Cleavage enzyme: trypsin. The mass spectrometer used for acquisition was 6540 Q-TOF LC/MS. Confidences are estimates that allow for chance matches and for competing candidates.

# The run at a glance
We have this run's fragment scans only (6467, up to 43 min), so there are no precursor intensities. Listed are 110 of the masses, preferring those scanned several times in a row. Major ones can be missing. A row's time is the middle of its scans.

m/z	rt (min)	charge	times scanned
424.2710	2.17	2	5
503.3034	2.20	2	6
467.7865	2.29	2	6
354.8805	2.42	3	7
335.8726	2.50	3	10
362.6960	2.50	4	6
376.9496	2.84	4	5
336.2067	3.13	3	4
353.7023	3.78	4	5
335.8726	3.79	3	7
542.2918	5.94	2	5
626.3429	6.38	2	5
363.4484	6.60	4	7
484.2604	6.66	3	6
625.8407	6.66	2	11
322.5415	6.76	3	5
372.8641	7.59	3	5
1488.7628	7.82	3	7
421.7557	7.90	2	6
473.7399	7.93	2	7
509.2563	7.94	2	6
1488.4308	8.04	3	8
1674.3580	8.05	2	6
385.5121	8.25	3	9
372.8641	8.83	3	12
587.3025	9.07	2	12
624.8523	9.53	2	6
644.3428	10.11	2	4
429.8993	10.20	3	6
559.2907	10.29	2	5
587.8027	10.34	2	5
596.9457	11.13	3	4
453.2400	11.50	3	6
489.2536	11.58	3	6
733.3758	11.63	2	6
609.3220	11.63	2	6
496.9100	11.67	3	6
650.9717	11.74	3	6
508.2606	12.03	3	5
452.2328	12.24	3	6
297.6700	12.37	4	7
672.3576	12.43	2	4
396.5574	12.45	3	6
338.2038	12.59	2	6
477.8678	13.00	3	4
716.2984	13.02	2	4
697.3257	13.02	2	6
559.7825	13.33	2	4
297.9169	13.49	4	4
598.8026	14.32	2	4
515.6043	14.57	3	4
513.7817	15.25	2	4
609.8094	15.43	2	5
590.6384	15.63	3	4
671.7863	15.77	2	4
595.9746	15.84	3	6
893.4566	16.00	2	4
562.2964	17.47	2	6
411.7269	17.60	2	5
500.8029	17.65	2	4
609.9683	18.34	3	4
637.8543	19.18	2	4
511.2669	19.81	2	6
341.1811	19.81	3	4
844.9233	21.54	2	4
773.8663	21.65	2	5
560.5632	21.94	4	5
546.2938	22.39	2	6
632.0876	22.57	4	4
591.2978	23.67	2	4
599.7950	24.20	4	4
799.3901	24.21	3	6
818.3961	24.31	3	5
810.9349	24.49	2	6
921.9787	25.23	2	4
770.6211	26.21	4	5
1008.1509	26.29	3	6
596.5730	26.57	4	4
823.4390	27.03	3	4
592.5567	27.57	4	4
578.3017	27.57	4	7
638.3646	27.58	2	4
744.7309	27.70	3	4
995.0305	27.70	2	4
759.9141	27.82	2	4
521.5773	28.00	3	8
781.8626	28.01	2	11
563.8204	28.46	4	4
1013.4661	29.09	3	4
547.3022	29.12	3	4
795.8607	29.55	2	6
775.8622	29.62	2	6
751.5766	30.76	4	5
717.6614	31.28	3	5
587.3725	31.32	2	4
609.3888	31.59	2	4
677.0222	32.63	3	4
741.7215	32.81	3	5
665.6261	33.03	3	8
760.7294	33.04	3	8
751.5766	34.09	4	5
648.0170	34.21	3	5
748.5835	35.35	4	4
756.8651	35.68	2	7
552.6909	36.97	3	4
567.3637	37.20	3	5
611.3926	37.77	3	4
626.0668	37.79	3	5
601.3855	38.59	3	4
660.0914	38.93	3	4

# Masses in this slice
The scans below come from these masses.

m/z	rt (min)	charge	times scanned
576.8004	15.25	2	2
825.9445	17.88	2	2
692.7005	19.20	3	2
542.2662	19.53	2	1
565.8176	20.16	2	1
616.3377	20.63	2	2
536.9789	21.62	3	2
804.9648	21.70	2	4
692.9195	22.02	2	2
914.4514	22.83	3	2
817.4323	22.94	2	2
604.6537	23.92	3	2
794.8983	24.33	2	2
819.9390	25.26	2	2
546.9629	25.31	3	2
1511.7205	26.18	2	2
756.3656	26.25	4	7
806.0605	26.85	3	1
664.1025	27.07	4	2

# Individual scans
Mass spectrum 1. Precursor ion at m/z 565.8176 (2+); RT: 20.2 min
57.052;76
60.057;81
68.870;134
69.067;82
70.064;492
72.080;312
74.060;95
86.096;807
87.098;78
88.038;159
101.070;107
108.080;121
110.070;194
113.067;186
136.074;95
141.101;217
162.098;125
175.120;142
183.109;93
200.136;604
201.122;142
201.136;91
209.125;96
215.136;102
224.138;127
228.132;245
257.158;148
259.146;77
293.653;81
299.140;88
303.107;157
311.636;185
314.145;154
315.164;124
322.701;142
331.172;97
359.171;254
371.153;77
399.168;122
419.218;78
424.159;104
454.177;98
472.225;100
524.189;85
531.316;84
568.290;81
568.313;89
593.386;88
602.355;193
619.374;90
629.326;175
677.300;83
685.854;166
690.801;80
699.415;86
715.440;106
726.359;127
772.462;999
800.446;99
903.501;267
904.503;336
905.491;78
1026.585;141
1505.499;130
Proposed peptide: NLMGIAGLSVR
Est. probability: 99%
Next best: none
Matched peaks: 72.080: V immonium, 86.096: L/I immonium, 87.098: L/I immonium 13C, 175.120: y1, 183.109: internal-LS-H2O, 200.136: a2, 201.122: internal-LS, 228.132: b2, 257.158: y2-NH3, 331.172: a3, 359.171: b3, 399.168: b4-NH3, 531.316: y5, 602.355: y6, 715.440: y7, 772.462: y8, 903.501: y9

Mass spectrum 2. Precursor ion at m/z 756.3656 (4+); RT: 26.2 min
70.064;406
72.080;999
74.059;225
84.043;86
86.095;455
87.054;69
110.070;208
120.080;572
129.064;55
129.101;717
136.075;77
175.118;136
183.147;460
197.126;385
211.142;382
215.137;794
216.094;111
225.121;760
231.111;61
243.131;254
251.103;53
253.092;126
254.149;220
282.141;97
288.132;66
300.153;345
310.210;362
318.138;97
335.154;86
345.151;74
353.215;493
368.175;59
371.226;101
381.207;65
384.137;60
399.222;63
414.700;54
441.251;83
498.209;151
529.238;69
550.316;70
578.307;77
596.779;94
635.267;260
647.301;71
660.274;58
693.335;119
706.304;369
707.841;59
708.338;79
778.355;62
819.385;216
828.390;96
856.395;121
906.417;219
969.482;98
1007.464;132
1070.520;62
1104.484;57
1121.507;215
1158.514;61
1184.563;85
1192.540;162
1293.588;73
Proposed peptide: ELGVPIVMHDYLTGGFTANTSLAHYC[Carbamidomethyl]R
Est. probability: 99%
Next best: none
Matched peaks: 70.064: P immonium, 72.080: V immonium, 74.059: T immonium, 84.043: E-H2O immonium, 86.095: L/I immonium, 87.054: N immonium, 110.070: H immonium, 120.080: F immonium, 136.075: Y immonium, 175.118: y1, 183.147: internal-PI-CO, 197.126: internal-VP, 211.142: internal-PI, 215.137: a2, 216.094: internal-NT, 225.121: b2-H2O, 243.131: b2, 253.092: internal-HD, 254.149: internal-GVP, 282.141: b3-H2O, 300.153: b3, 310.210: internal-VPI, 318.138: y4(2+), 368.175: internal-VMH, 371.226: a4, 381.207: b4-H2O, 399.222: b4, 441.251: internal-PIVM, 498.209: y3, 529.238: internal-HDYL, 578.307: internal-PIVMH, 596.779: y10(2+), 635.267: y4, 647.301: y11(2+), 693.335: internal-PIVMHD, 706.304: y5, 819.385: y6, 906.417: y7, 1007.464: y8, 1104.484: y9-NH3, 1121.507: y9, 1192.540: y10, 1293.588: y11

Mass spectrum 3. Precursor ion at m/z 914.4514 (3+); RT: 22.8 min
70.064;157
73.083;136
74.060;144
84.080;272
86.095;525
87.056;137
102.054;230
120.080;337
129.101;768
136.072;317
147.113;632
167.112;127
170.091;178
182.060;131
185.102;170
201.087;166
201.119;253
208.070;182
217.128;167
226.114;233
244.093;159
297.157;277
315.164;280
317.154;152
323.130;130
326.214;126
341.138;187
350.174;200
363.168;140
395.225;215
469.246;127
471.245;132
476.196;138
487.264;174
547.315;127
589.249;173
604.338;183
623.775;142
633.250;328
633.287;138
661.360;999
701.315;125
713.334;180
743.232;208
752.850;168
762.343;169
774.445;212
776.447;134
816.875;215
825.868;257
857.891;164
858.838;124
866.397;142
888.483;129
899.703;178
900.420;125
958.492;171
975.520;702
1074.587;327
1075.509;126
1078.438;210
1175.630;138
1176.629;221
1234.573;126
Proposed peptide: ENSLKPQDYEGGTFTVSNLGGPFGVK
Est. probability: 90%
Next best: none
Matched peaks: 70.064: P immonium, 74.060: y1(2+), 84.080: K-NH3 immonium, 86.095: L/I immonium, 87.056: N immonium, 102.054: a1, 120.080: F immonium, 129.101: y1-H2O, 136.072: Y immonium, 147.113: y1, 217.128: y4-NH3(2+), 244.093: b2, 315.164: internal-NSL, 547.315: y5, 604.338: y6, 633.250: internal-PQDYE, 661.360: y7, 701.315: b13-H2O(2+), 774.445: y8, 825.868: b15-NH3(2+), 888.483: y9, 958.492: y10-NH3, 975.520: y10, 1074.587: y11, 1075.509: b9, 1175.630: y12

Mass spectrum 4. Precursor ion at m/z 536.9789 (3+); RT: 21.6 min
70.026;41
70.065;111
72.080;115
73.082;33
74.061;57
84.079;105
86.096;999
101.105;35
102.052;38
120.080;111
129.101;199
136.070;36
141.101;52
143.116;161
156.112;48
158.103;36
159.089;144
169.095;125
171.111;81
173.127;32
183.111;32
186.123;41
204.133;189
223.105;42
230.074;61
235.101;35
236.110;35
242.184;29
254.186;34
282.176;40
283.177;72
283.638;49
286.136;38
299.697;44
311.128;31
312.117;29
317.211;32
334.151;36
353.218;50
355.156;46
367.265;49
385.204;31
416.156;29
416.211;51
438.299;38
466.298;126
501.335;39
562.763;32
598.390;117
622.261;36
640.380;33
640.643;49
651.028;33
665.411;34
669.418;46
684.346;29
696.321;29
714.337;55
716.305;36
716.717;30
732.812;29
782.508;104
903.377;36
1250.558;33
Proposed peptide: AVDNVNTIIAPALIGK
Est. probability: 99%
Next best: none
Matched peaks: 70.065: P immonium, 72.080: V immonium, 74.061: y1(2+), 84.079: K-NH3 immonium, 86.096: L/I immonium, 101.105: K immonium, 129.101: y1-H2O, 141.101: internal-AP-CO, 143.116: a2, 169.095: internal-AP, 171.111: b2, 186.123: y2-H2O, 204.133: y2, 230.074: internal-DN, 282.176: internal-IAP, 286.136: b3, 299.697: y6(2+), 317.211: y3, 353.218: internal-IAPA, 501.335: y5, 598.390: y6, 669.418: y7, 696.321: b7-H2O, 714.337: b7, 782.508: y8

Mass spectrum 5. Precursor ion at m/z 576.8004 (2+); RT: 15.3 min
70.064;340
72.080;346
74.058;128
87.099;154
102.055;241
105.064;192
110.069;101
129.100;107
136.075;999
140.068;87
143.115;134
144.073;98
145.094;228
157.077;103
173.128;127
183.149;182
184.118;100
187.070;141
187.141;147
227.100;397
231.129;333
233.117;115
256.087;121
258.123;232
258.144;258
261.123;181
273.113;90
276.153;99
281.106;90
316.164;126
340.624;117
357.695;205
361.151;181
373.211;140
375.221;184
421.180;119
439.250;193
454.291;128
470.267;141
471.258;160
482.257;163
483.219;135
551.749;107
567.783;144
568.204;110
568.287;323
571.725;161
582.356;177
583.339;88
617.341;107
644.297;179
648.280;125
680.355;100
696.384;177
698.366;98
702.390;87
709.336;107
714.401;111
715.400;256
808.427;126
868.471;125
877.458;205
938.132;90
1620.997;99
Proposed peptide: QFYPELVEK
Est. probability: 90%
Next best: none
Matched peaks: 70.064: P immonium, 72.080: V immonium, 102.055: E immonium, 129.100: y1-H2O, 136.075: Y immonium, 258.123: b2-H2O, 258.144: y2-H2O, 276.153: y2, 357.695: y6(2+), 375.221: y3, 421.180: b3-H2O, 439.250: internal-PELV, 567.783: prec-H2O(2+), 568.287: prec-NH3(2+), 617.341: y5, 696.384: y6-H2O, 714.401: y6, 877.458: b7

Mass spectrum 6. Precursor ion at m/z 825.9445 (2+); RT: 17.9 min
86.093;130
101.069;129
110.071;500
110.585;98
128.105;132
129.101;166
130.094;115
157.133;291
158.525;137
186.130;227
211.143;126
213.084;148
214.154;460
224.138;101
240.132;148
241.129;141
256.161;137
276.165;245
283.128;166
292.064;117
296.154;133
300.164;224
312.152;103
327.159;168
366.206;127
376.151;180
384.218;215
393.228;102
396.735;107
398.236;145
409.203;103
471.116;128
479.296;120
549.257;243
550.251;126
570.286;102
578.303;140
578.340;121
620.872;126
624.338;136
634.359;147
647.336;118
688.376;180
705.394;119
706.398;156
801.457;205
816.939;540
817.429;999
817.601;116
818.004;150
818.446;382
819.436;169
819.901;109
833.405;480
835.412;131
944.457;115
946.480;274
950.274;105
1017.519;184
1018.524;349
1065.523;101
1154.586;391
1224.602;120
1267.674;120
Proposed peptide: QLAALHALGNISGETR
Est. probability: 90%
Next best: none
Matched peaks: 86.093: L/I immonium, 101.069: a1, 110.071: H immonium, 214.154: a2, 224.138: b2-H2O, 256.161: internal-LAA, 276.165: y2, 296.154: b3-NH3, 366.206: b4-H2O, 384.218: b4, 398.236: internal-LGNI, 479.296: b5-H2O, 549.257: y5, 634.359: b6, 688.376: b14(2+), 705.394: b7, 801.457: b8-NH3, 816.939: prec-H2O(2+), 817.429: prec-NH3(2+), 833.405: y8, 946.480: y9, 1017.519: y10, 1154.586: y11, 1267.674: y12

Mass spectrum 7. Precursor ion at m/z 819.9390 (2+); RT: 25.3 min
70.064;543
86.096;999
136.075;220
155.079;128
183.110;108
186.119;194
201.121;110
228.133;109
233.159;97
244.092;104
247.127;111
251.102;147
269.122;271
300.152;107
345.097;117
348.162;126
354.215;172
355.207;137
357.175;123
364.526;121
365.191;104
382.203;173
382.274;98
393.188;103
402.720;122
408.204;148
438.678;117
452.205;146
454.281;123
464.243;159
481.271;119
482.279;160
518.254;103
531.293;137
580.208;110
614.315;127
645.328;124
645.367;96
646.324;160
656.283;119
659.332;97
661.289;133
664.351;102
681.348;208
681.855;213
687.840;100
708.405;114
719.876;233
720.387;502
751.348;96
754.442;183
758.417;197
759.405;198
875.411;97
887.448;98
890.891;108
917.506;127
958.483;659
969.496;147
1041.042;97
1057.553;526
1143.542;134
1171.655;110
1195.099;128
Proposed peptide: LSPGNLVAELNEIGGR
Est. probability: 90%
Next best: none
Matched peaks: 70.064: P immonium, 86.096: L/I immonium, 183.110: b2-H2O, 201.121: b2, 228.133: internal-IGG, 269.122: internal-PGN, 300.152: internal-VAE, 357.175: internal-ELN, 382.203: internal-PGNL, 452.205: b5-NH3, 481.271: internal-PGNLV, 645.328: y6, 664.351: b7-NH3, 719.876: y14(2+), 758.417: y7, 887.448: y8, 958.483: y9, 1057.553: y10

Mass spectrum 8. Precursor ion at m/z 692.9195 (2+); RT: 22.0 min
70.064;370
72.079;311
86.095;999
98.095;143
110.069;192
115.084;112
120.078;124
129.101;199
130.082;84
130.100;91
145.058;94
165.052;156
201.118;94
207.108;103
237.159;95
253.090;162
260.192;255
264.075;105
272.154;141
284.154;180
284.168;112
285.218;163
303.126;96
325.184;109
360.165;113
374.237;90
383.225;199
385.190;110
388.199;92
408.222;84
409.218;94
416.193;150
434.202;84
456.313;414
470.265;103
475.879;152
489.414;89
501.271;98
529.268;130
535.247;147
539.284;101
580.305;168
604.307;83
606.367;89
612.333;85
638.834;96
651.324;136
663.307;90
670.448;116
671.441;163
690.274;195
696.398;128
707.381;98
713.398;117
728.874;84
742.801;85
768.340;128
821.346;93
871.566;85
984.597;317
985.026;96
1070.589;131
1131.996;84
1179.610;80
Proposed peptide: ITSVNSLTLPVLK
Est. probability: 90%
Next best: none
Matched peaks: 70.064: P immonium, 72.079: V immonium, 86.095: L/I immonium, 129.101: y1-H2O, 260.192: y2, 383.225: b4-H2O, 456.313: y4, 670.448: y6, 984.597: y9

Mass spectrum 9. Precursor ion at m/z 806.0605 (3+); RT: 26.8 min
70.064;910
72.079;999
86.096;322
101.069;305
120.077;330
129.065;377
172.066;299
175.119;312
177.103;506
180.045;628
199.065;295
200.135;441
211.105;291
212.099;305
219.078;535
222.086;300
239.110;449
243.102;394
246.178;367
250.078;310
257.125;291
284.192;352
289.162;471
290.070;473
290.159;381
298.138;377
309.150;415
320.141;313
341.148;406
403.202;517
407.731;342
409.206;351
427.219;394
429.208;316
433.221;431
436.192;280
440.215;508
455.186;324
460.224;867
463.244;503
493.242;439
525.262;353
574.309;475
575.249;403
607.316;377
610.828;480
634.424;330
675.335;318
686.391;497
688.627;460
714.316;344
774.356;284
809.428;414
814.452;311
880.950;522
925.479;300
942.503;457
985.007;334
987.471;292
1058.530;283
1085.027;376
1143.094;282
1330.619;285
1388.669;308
Proposed peptide: DMVGQQINVTC[Carbamidomethyl]EVQQLLGNNR
Est. probability: 90%
Next best: none
Matched peaks: 72.079: V immonium, 86.096: L/I immonium, 101.069: Q immonium, 175.119: y1, 219.078: a2, 289.162: y2, 403.202: y3, 407.731: y7(2+), 460.224: y4, 463.244: y8-NH3(2+), 686.391: y6, 814.452: y7, 925.479: y8-NH3, 942.503: y8

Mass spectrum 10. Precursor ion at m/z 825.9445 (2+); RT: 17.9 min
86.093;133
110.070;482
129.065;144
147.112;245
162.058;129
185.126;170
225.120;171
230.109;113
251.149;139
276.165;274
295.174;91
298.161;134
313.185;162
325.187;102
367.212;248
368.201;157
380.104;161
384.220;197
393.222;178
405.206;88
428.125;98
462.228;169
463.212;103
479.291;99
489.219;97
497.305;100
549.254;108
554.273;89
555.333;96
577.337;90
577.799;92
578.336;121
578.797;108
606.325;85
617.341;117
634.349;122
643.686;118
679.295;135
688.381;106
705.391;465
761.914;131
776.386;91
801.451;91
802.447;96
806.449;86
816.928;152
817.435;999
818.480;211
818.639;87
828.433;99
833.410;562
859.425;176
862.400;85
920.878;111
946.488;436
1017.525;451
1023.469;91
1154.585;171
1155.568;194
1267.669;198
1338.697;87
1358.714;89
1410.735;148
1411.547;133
Same precursor as scan 6 and at about the same time. Shared peaks include scan 6's b7, y2, y5, y8, y9, y10, y11 and y12.
Proposed peptide: QLAALHALGNISGETR
Est. probability: 99%
Next best: none
Matched peaks: 110.070: H immonium, 185.126: internal-LA, 225.120: b2-NH3, 251.149: internal-LH, 276.165: y2, 295.174: b3-H2O, 313.185: b3, 384.220: b4, 393.222: internal-AALH, 405.206: y3, 462.228: y4, 479.291: b5-H2O, 497.305: b5, 549.254: y5, 577.799: y11(2+), 617.341: b6-NH3, 688.381: b7-NH3, 705.391: b7, 761.914: y15(2+), 776.386: y7, 801.451: b8-NH3, 817.435: prec-NH3(2+), 818.480: b8, 833.410: y8, 946.488: y9, 1017.525: y10, 1154.585: y11, 1267.669: y12, 1338.697: y13

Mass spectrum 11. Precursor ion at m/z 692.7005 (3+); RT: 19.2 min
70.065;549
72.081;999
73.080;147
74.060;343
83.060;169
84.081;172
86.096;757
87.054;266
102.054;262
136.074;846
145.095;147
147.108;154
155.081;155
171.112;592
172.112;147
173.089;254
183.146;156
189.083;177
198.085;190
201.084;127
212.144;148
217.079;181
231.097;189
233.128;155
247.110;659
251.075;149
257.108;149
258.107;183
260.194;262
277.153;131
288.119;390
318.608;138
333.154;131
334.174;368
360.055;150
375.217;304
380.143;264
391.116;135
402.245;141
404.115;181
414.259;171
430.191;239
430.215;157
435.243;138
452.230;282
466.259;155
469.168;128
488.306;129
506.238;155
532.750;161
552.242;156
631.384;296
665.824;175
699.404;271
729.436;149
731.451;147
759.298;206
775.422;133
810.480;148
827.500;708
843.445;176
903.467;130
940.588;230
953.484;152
Proposed peptide: AATDVALDYTDIPVSQIRK
Est. probability: 40%
Next best: none
Matched peaks: 70.065: P immonium, 72.081: V immonium, 74.060: y1(2+), 84.081: K-NH3 immonium, 86.096: L/I immonium, 136.074: Y immonium, 288.119: internal-ATD, 380.143: internal-DYT, 414.259: y7(2+), 631.384: y5, 810.480: y7-NH3, 827.500: y7, 940.588: y8

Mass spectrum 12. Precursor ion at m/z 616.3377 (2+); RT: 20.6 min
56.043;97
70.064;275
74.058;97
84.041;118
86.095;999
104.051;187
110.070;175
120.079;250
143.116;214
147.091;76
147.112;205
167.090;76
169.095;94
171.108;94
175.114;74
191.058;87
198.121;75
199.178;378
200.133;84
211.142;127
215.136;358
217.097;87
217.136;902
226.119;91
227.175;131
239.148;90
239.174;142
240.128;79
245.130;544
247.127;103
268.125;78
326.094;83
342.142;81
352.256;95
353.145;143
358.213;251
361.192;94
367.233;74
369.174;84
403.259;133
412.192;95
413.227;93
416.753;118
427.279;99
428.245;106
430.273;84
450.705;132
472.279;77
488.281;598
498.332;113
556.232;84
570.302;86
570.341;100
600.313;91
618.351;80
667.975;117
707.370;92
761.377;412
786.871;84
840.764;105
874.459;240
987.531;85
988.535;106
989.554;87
Proposed peptide: MLIIGSEPPFK
Est. probability: 99%
Next best: none
Matched peaks: 70.064: P immonium, 86.095: L/I immonium, 104.051: M immonium, 120.079: F immonium, 147.112: y1, 199.178: internal-LI-CO, 217.136: a2, 227.175: internal-LI, 245.130: b2, 358.213: b3, 488.281: y4, 761.377: y7, 874.459: y8

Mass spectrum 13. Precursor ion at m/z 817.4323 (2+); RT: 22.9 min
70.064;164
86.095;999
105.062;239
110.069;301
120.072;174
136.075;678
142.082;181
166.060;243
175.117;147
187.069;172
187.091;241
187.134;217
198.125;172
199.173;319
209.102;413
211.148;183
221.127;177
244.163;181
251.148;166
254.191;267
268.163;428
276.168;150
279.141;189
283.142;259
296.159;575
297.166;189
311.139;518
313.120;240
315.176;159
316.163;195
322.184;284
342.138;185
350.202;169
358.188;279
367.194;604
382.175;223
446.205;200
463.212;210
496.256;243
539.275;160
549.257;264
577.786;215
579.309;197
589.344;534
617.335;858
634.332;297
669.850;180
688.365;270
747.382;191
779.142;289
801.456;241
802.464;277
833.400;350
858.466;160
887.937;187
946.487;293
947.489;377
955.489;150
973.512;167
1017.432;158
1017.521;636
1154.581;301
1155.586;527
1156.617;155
Relative to scan 6, this peptide measures about 17.02 Da lighter. Recurring here: that scan's y2, y5, y8, y9, y10 and y11. Shifted by that mass: that scan's b4 to 367.194, b6 to 617.335, b7 to 688.365.
Proposed peptide: [Gln->pyro-Glu]-QLAALHALGNISGETR
Est. probability: 99%
Next best: none
Matched peaks: 86.095: L/I immonium, 110.069: H immonium, 175.117: y1, 268.163: a3, 276.168: y2, 296.159: b3, 322.184: internal-ALH, 367.194: b4, 549.257: y5, 577.786: y11(2+), 617.335: b6, 634.332: y12(2+), 669.850: y13(2+), 688.365: b7, 801.456: b8, 833.400: y8, 858.466: b9, 946.487: y9, 955.489: b10-NH3, 1017.521: y10, 1154.581: y11, 1155.586: b12-NH3

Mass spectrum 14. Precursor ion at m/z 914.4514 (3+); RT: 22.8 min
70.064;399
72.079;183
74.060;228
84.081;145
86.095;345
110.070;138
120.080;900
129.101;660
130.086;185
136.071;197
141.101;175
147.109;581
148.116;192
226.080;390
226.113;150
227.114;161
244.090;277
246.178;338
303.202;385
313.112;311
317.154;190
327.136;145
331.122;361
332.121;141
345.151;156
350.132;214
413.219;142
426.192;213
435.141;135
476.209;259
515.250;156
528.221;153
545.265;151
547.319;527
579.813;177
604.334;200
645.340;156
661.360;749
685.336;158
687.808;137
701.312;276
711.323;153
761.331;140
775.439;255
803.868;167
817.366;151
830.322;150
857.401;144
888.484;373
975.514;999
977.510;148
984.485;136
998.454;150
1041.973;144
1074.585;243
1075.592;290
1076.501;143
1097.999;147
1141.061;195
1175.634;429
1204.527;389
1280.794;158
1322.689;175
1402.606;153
The same precursor as scan 3 and at about the same time. The peaks in common include that scan's y1(2+), y5, y6, y7, y9, y10, y11 and y12.
Proposed peptide: ENSLKPQDYEGGTFTVSNLGGPFGVK
Est. probability: 90%
Next best: none
Matched peaks: 70.064: P immonium, 72.079: V immonium, 74.060: y1(2+), 84.081: K-NH3 immonium, 86.095: L/I immonium, 120.080: F immonium, 129.101: y1-H2O, 130.086: y1-NH3, 147.109: y1, 226.080: b2-H2O, 244.090: b2, 246.178: y2, 303.202: y3, 313.112: b3-H2O, 331.122: b3, 332.121: internal-YEG-H2O, 350.132: internal-YEG, 426.192: b4-H2O, 547.319: y5, 579.813: y12-NH3(2+), 604.334: y6, 661.360: y7, 701.312: b13-H2O(2+), 888.484: y9, 975.514: y10, 1074.585: y11, 1075.592: y11 13C, 1076.501: y21-H2O(2+), 1097.999: b21(2+), 1141.061: y22-NH3(2+), 1175.634: y12, 1204.527: b10, 1322.689: y13, 1402.606: b13-NH3

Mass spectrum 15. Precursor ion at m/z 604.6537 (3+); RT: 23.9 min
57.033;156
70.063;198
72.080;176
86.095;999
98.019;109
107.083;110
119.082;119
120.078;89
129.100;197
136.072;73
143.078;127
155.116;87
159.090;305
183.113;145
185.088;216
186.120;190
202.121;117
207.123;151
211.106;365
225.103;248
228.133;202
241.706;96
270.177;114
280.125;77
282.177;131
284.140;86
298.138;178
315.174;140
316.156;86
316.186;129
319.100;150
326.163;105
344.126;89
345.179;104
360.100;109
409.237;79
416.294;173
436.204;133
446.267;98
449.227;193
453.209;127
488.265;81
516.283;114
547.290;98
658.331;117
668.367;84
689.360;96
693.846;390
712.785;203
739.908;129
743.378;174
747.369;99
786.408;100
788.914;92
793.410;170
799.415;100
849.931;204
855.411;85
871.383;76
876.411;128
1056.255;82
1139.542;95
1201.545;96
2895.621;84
Proposed peptide: LNVVAPWREWDITGR
Est. probability: 99%
Next best: none
Matched peaks: 70.063: P immonium, 72.080: V immonium, 86.095: L/I immonium, 159.090: W immonium, 211.106: b2-NH3, 228.133: b2, 270.177: internal-VVA, 315.174: y3-H2O, 316.156: y3-NH3, 409.237: b4-NH3, 446.267: y4, 658.331: y10(2+), 693.846: y11(2+), 743.378: y12(2+), 747.369: y6, 849.931: y14(2+), 876.411: y7, 1201.545: y9-NH3

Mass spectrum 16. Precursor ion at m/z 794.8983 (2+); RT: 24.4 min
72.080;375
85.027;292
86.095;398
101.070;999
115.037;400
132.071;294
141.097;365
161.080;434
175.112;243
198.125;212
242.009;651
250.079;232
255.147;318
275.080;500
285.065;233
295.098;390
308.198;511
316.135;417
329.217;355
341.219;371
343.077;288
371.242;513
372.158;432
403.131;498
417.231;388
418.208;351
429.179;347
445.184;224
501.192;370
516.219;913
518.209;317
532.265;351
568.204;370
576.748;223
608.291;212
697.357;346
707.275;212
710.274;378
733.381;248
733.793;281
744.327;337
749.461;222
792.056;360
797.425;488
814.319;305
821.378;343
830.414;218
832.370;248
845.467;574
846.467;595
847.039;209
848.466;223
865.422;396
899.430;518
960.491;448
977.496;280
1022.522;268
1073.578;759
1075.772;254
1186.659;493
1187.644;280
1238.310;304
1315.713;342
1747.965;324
Proposed peptide: NC[Carbamidomethyl]QLLDLSLDELR
Est. probability: 99%
Next best: none
Matched peaks: 86.095: L/I immonium, 101.070: Q immonium, 275.080: b2, 403.131: b3, 516.219: b4, 532.265: y4, 744.327: b6, 845.467: y7, 846.467: y7 13C, 960.491: y8, 1073.578: y9, 1186.659: y10

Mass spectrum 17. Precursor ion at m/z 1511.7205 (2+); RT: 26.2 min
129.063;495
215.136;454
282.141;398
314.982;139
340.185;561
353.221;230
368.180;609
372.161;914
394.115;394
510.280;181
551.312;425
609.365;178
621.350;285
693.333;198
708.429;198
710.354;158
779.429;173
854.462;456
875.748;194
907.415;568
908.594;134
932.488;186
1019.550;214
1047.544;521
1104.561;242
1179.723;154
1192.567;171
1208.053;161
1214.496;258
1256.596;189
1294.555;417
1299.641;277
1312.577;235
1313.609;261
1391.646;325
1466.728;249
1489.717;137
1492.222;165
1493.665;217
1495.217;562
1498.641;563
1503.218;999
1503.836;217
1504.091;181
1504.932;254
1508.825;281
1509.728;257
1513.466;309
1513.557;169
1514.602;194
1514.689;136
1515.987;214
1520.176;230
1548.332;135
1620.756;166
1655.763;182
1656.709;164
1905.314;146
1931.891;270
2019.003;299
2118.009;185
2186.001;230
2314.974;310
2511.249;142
Proposed peptide: ELGVPIVMHDYLTGGFTANTSLAHYC[Carbamidomethyl]R
Est. probability: 60%
Next best: none
Matched peaks: 215.136: a2, 282.141: b3-H2O, 609.365: b6, 708.429: b7, 1192.567: y10, 1503.218: prec-NH3(2+), 1655.763: y15, 1931.891: y17

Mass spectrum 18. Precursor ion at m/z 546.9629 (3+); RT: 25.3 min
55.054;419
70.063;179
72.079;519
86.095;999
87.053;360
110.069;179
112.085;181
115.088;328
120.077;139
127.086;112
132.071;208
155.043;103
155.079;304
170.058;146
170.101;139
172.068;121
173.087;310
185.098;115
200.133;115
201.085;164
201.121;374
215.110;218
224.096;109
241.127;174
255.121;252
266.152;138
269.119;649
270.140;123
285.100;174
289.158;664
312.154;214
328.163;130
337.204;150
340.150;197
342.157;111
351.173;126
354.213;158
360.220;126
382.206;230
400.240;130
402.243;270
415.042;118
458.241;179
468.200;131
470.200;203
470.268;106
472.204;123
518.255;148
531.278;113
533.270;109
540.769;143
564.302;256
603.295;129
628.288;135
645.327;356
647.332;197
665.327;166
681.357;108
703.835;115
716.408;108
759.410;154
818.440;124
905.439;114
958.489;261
Same neutral mass as scan 7, in a different charge state and at about the same time. The peaks in common include scan 7's b2, y6 and y9.
Proposed peptide: LSPGNLVAELNEIGGR
Est. probability: 90%
Next best: none
Matched peaks: 70.063: P immonium, 72.079: V immonium, 86.095: L/I immonium, 112.085: R-NH3 immonium, 201.121: b2, 215.110: y2-NH3, 289.158: y3, 382.206: internal-PGNL, 402.243: y4, 531.278: y5, 564.302: b6-H2O, 645.327: y6, 958.489: y9

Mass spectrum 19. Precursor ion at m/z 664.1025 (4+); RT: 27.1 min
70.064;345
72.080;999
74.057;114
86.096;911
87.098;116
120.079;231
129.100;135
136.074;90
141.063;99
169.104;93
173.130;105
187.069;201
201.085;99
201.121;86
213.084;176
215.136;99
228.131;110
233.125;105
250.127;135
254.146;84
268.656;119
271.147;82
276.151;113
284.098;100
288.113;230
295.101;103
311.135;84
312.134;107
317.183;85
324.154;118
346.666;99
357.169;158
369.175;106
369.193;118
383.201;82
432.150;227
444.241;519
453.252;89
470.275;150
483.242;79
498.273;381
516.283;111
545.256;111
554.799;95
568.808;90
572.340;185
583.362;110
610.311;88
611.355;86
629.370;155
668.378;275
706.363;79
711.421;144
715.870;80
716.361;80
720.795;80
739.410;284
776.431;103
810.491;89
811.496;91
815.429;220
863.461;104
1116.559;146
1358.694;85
Proposed peptide: not identified

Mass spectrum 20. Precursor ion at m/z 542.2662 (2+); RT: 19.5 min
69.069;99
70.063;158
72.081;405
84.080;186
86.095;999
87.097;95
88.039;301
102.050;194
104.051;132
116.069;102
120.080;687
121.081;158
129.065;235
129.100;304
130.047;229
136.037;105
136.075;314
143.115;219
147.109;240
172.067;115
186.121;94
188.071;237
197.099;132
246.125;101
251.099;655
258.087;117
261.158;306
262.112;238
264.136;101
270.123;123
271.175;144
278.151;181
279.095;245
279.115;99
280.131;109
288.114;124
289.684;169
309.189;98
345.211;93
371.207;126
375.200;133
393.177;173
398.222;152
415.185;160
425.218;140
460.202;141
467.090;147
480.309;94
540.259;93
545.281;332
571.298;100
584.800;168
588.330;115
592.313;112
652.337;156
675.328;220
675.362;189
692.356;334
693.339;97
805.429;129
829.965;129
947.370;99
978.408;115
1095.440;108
Proposed peptide: DYLFPC[Carbamidomethyl]LR
Est. probability: 90%
Next best: none
Matched peaks: 70.063: P immonium, 86.095: L/I immonium, 88.039: a1, 120.080: F immonium, 136.075: Y immonium, 251.099: a2, 271.175: y2-NH3, 279.095: b2, 545.281: y4, 675.328: y5-NH3, 692.356: y5, 805.429: y6

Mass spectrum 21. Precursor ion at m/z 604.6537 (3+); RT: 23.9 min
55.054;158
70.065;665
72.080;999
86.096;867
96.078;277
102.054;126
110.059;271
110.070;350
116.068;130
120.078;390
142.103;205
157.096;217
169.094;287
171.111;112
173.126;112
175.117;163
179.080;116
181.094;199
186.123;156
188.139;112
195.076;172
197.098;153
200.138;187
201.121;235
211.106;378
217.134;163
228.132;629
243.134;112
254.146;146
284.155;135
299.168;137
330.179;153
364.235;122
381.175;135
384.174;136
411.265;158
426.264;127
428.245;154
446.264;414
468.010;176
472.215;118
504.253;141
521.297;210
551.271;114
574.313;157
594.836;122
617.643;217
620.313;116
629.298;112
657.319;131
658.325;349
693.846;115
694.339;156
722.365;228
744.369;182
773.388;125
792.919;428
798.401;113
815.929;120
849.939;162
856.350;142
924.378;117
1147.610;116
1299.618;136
Same precursor as scan 15 and at about the same time. Shared peaks include that scan's b2, y4, y10(2+), y11(2+) and y14(2+).
Proposed peptide: LNVVAPWREWDITGR
Est. probability: 90%
Next best: none
Matched peaks: 70.065: P immonium, 72.080: V immonium, 86.096: L/I immonium, 102.054: E immonium, 175.117: y1, 200.138: a2, 211.106: b2-NH3, 228.132: b2, 426.264: b4, 446.264: y4, 658.325: y10(2+), 693.846: y11(2+), 792.919: y13(2+), 849.939: y14(2+)

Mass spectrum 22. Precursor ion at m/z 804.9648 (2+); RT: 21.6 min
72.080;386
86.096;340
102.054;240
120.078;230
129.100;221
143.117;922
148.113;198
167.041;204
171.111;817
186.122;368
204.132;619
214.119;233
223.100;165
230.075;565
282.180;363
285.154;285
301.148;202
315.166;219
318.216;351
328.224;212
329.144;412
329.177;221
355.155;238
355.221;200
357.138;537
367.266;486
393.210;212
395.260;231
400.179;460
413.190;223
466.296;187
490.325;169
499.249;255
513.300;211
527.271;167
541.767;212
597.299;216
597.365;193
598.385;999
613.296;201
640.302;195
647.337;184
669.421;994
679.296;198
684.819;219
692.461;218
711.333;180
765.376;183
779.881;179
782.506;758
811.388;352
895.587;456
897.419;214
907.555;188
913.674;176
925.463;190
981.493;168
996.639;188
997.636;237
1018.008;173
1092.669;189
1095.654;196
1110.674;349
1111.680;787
The same neutral mass as scan 4, in a different charge state and at about the same time. The peaks in common include scan 4's b2, y2, y6, y7 and y8.
Proposed peptide: AVDNVNTIIAPALIGK
Est. probability: 99%
Next best: none
Matched peaks: 72.080: V immonium, 86.096: L/I immonium, 129.100: y1-H2O, 143.117: a2, 171.111: b2, 186.122: y2-H2O, 204.132: y2, 282.180: internal-IAP, 315.166: internal-VNT, 329.144: internal-VDN, 329.177: internal-NTI, 395.260: internal-IIAP, 400.179: b4, 499.249: b5, 598.385: y6, 613.296: b6, 669.421: y7, 782.506: y8, 895.587: y9, 996.639: y10, 1092.669: y11-H2O, 1110.674: y11

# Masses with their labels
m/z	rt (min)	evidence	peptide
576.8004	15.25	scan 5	QFYPELVEK
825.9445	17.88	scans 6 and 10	QLAALHALGNISGETR
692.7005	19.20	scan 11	AATDVALDYTDIPVSQIRK (only a guess)
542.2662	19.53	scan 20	DYLFPC[Carbamidomethyl]LR
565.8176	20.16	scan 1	NLMGIAGLSVR
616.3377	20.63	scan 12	MLIIGSEPPFK
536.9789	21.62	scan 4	AVDNVNTIIAPALIGK
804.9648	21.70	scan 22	AVDNVNTIIAPALIGK
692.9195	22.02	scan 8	ITSVNSLTLPVLK
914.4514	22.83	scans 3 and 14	ENSLKPQDYEGGTFTVSNLGGPFGVK
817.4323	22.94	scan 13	[Gln->pyro-Glu]-QLAALHALGNISGETR
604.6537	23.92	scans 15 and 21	LNVVAPWREWDITGR
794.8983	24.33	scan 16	NC[Carbamidomethyl]QLLDLSLDELR
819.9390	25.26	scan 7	LSPGNLVAELNEIGGR
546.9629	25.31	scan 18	LSPGNLVAELNEIGGR
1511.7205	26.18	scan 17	ELGVPIVMHDYLTGGFTANTSLAHYC[Carbamidomethyl]R (uncertain)
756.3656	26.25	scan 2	ELGVPIVMHDYLTGGFTANTSLAHYC[Carbamidomethyl]R
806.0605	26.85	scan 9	DMVGQQINVTC[Carbamidomethyl]EVQQLLGNNR
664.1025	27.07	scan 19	not assigned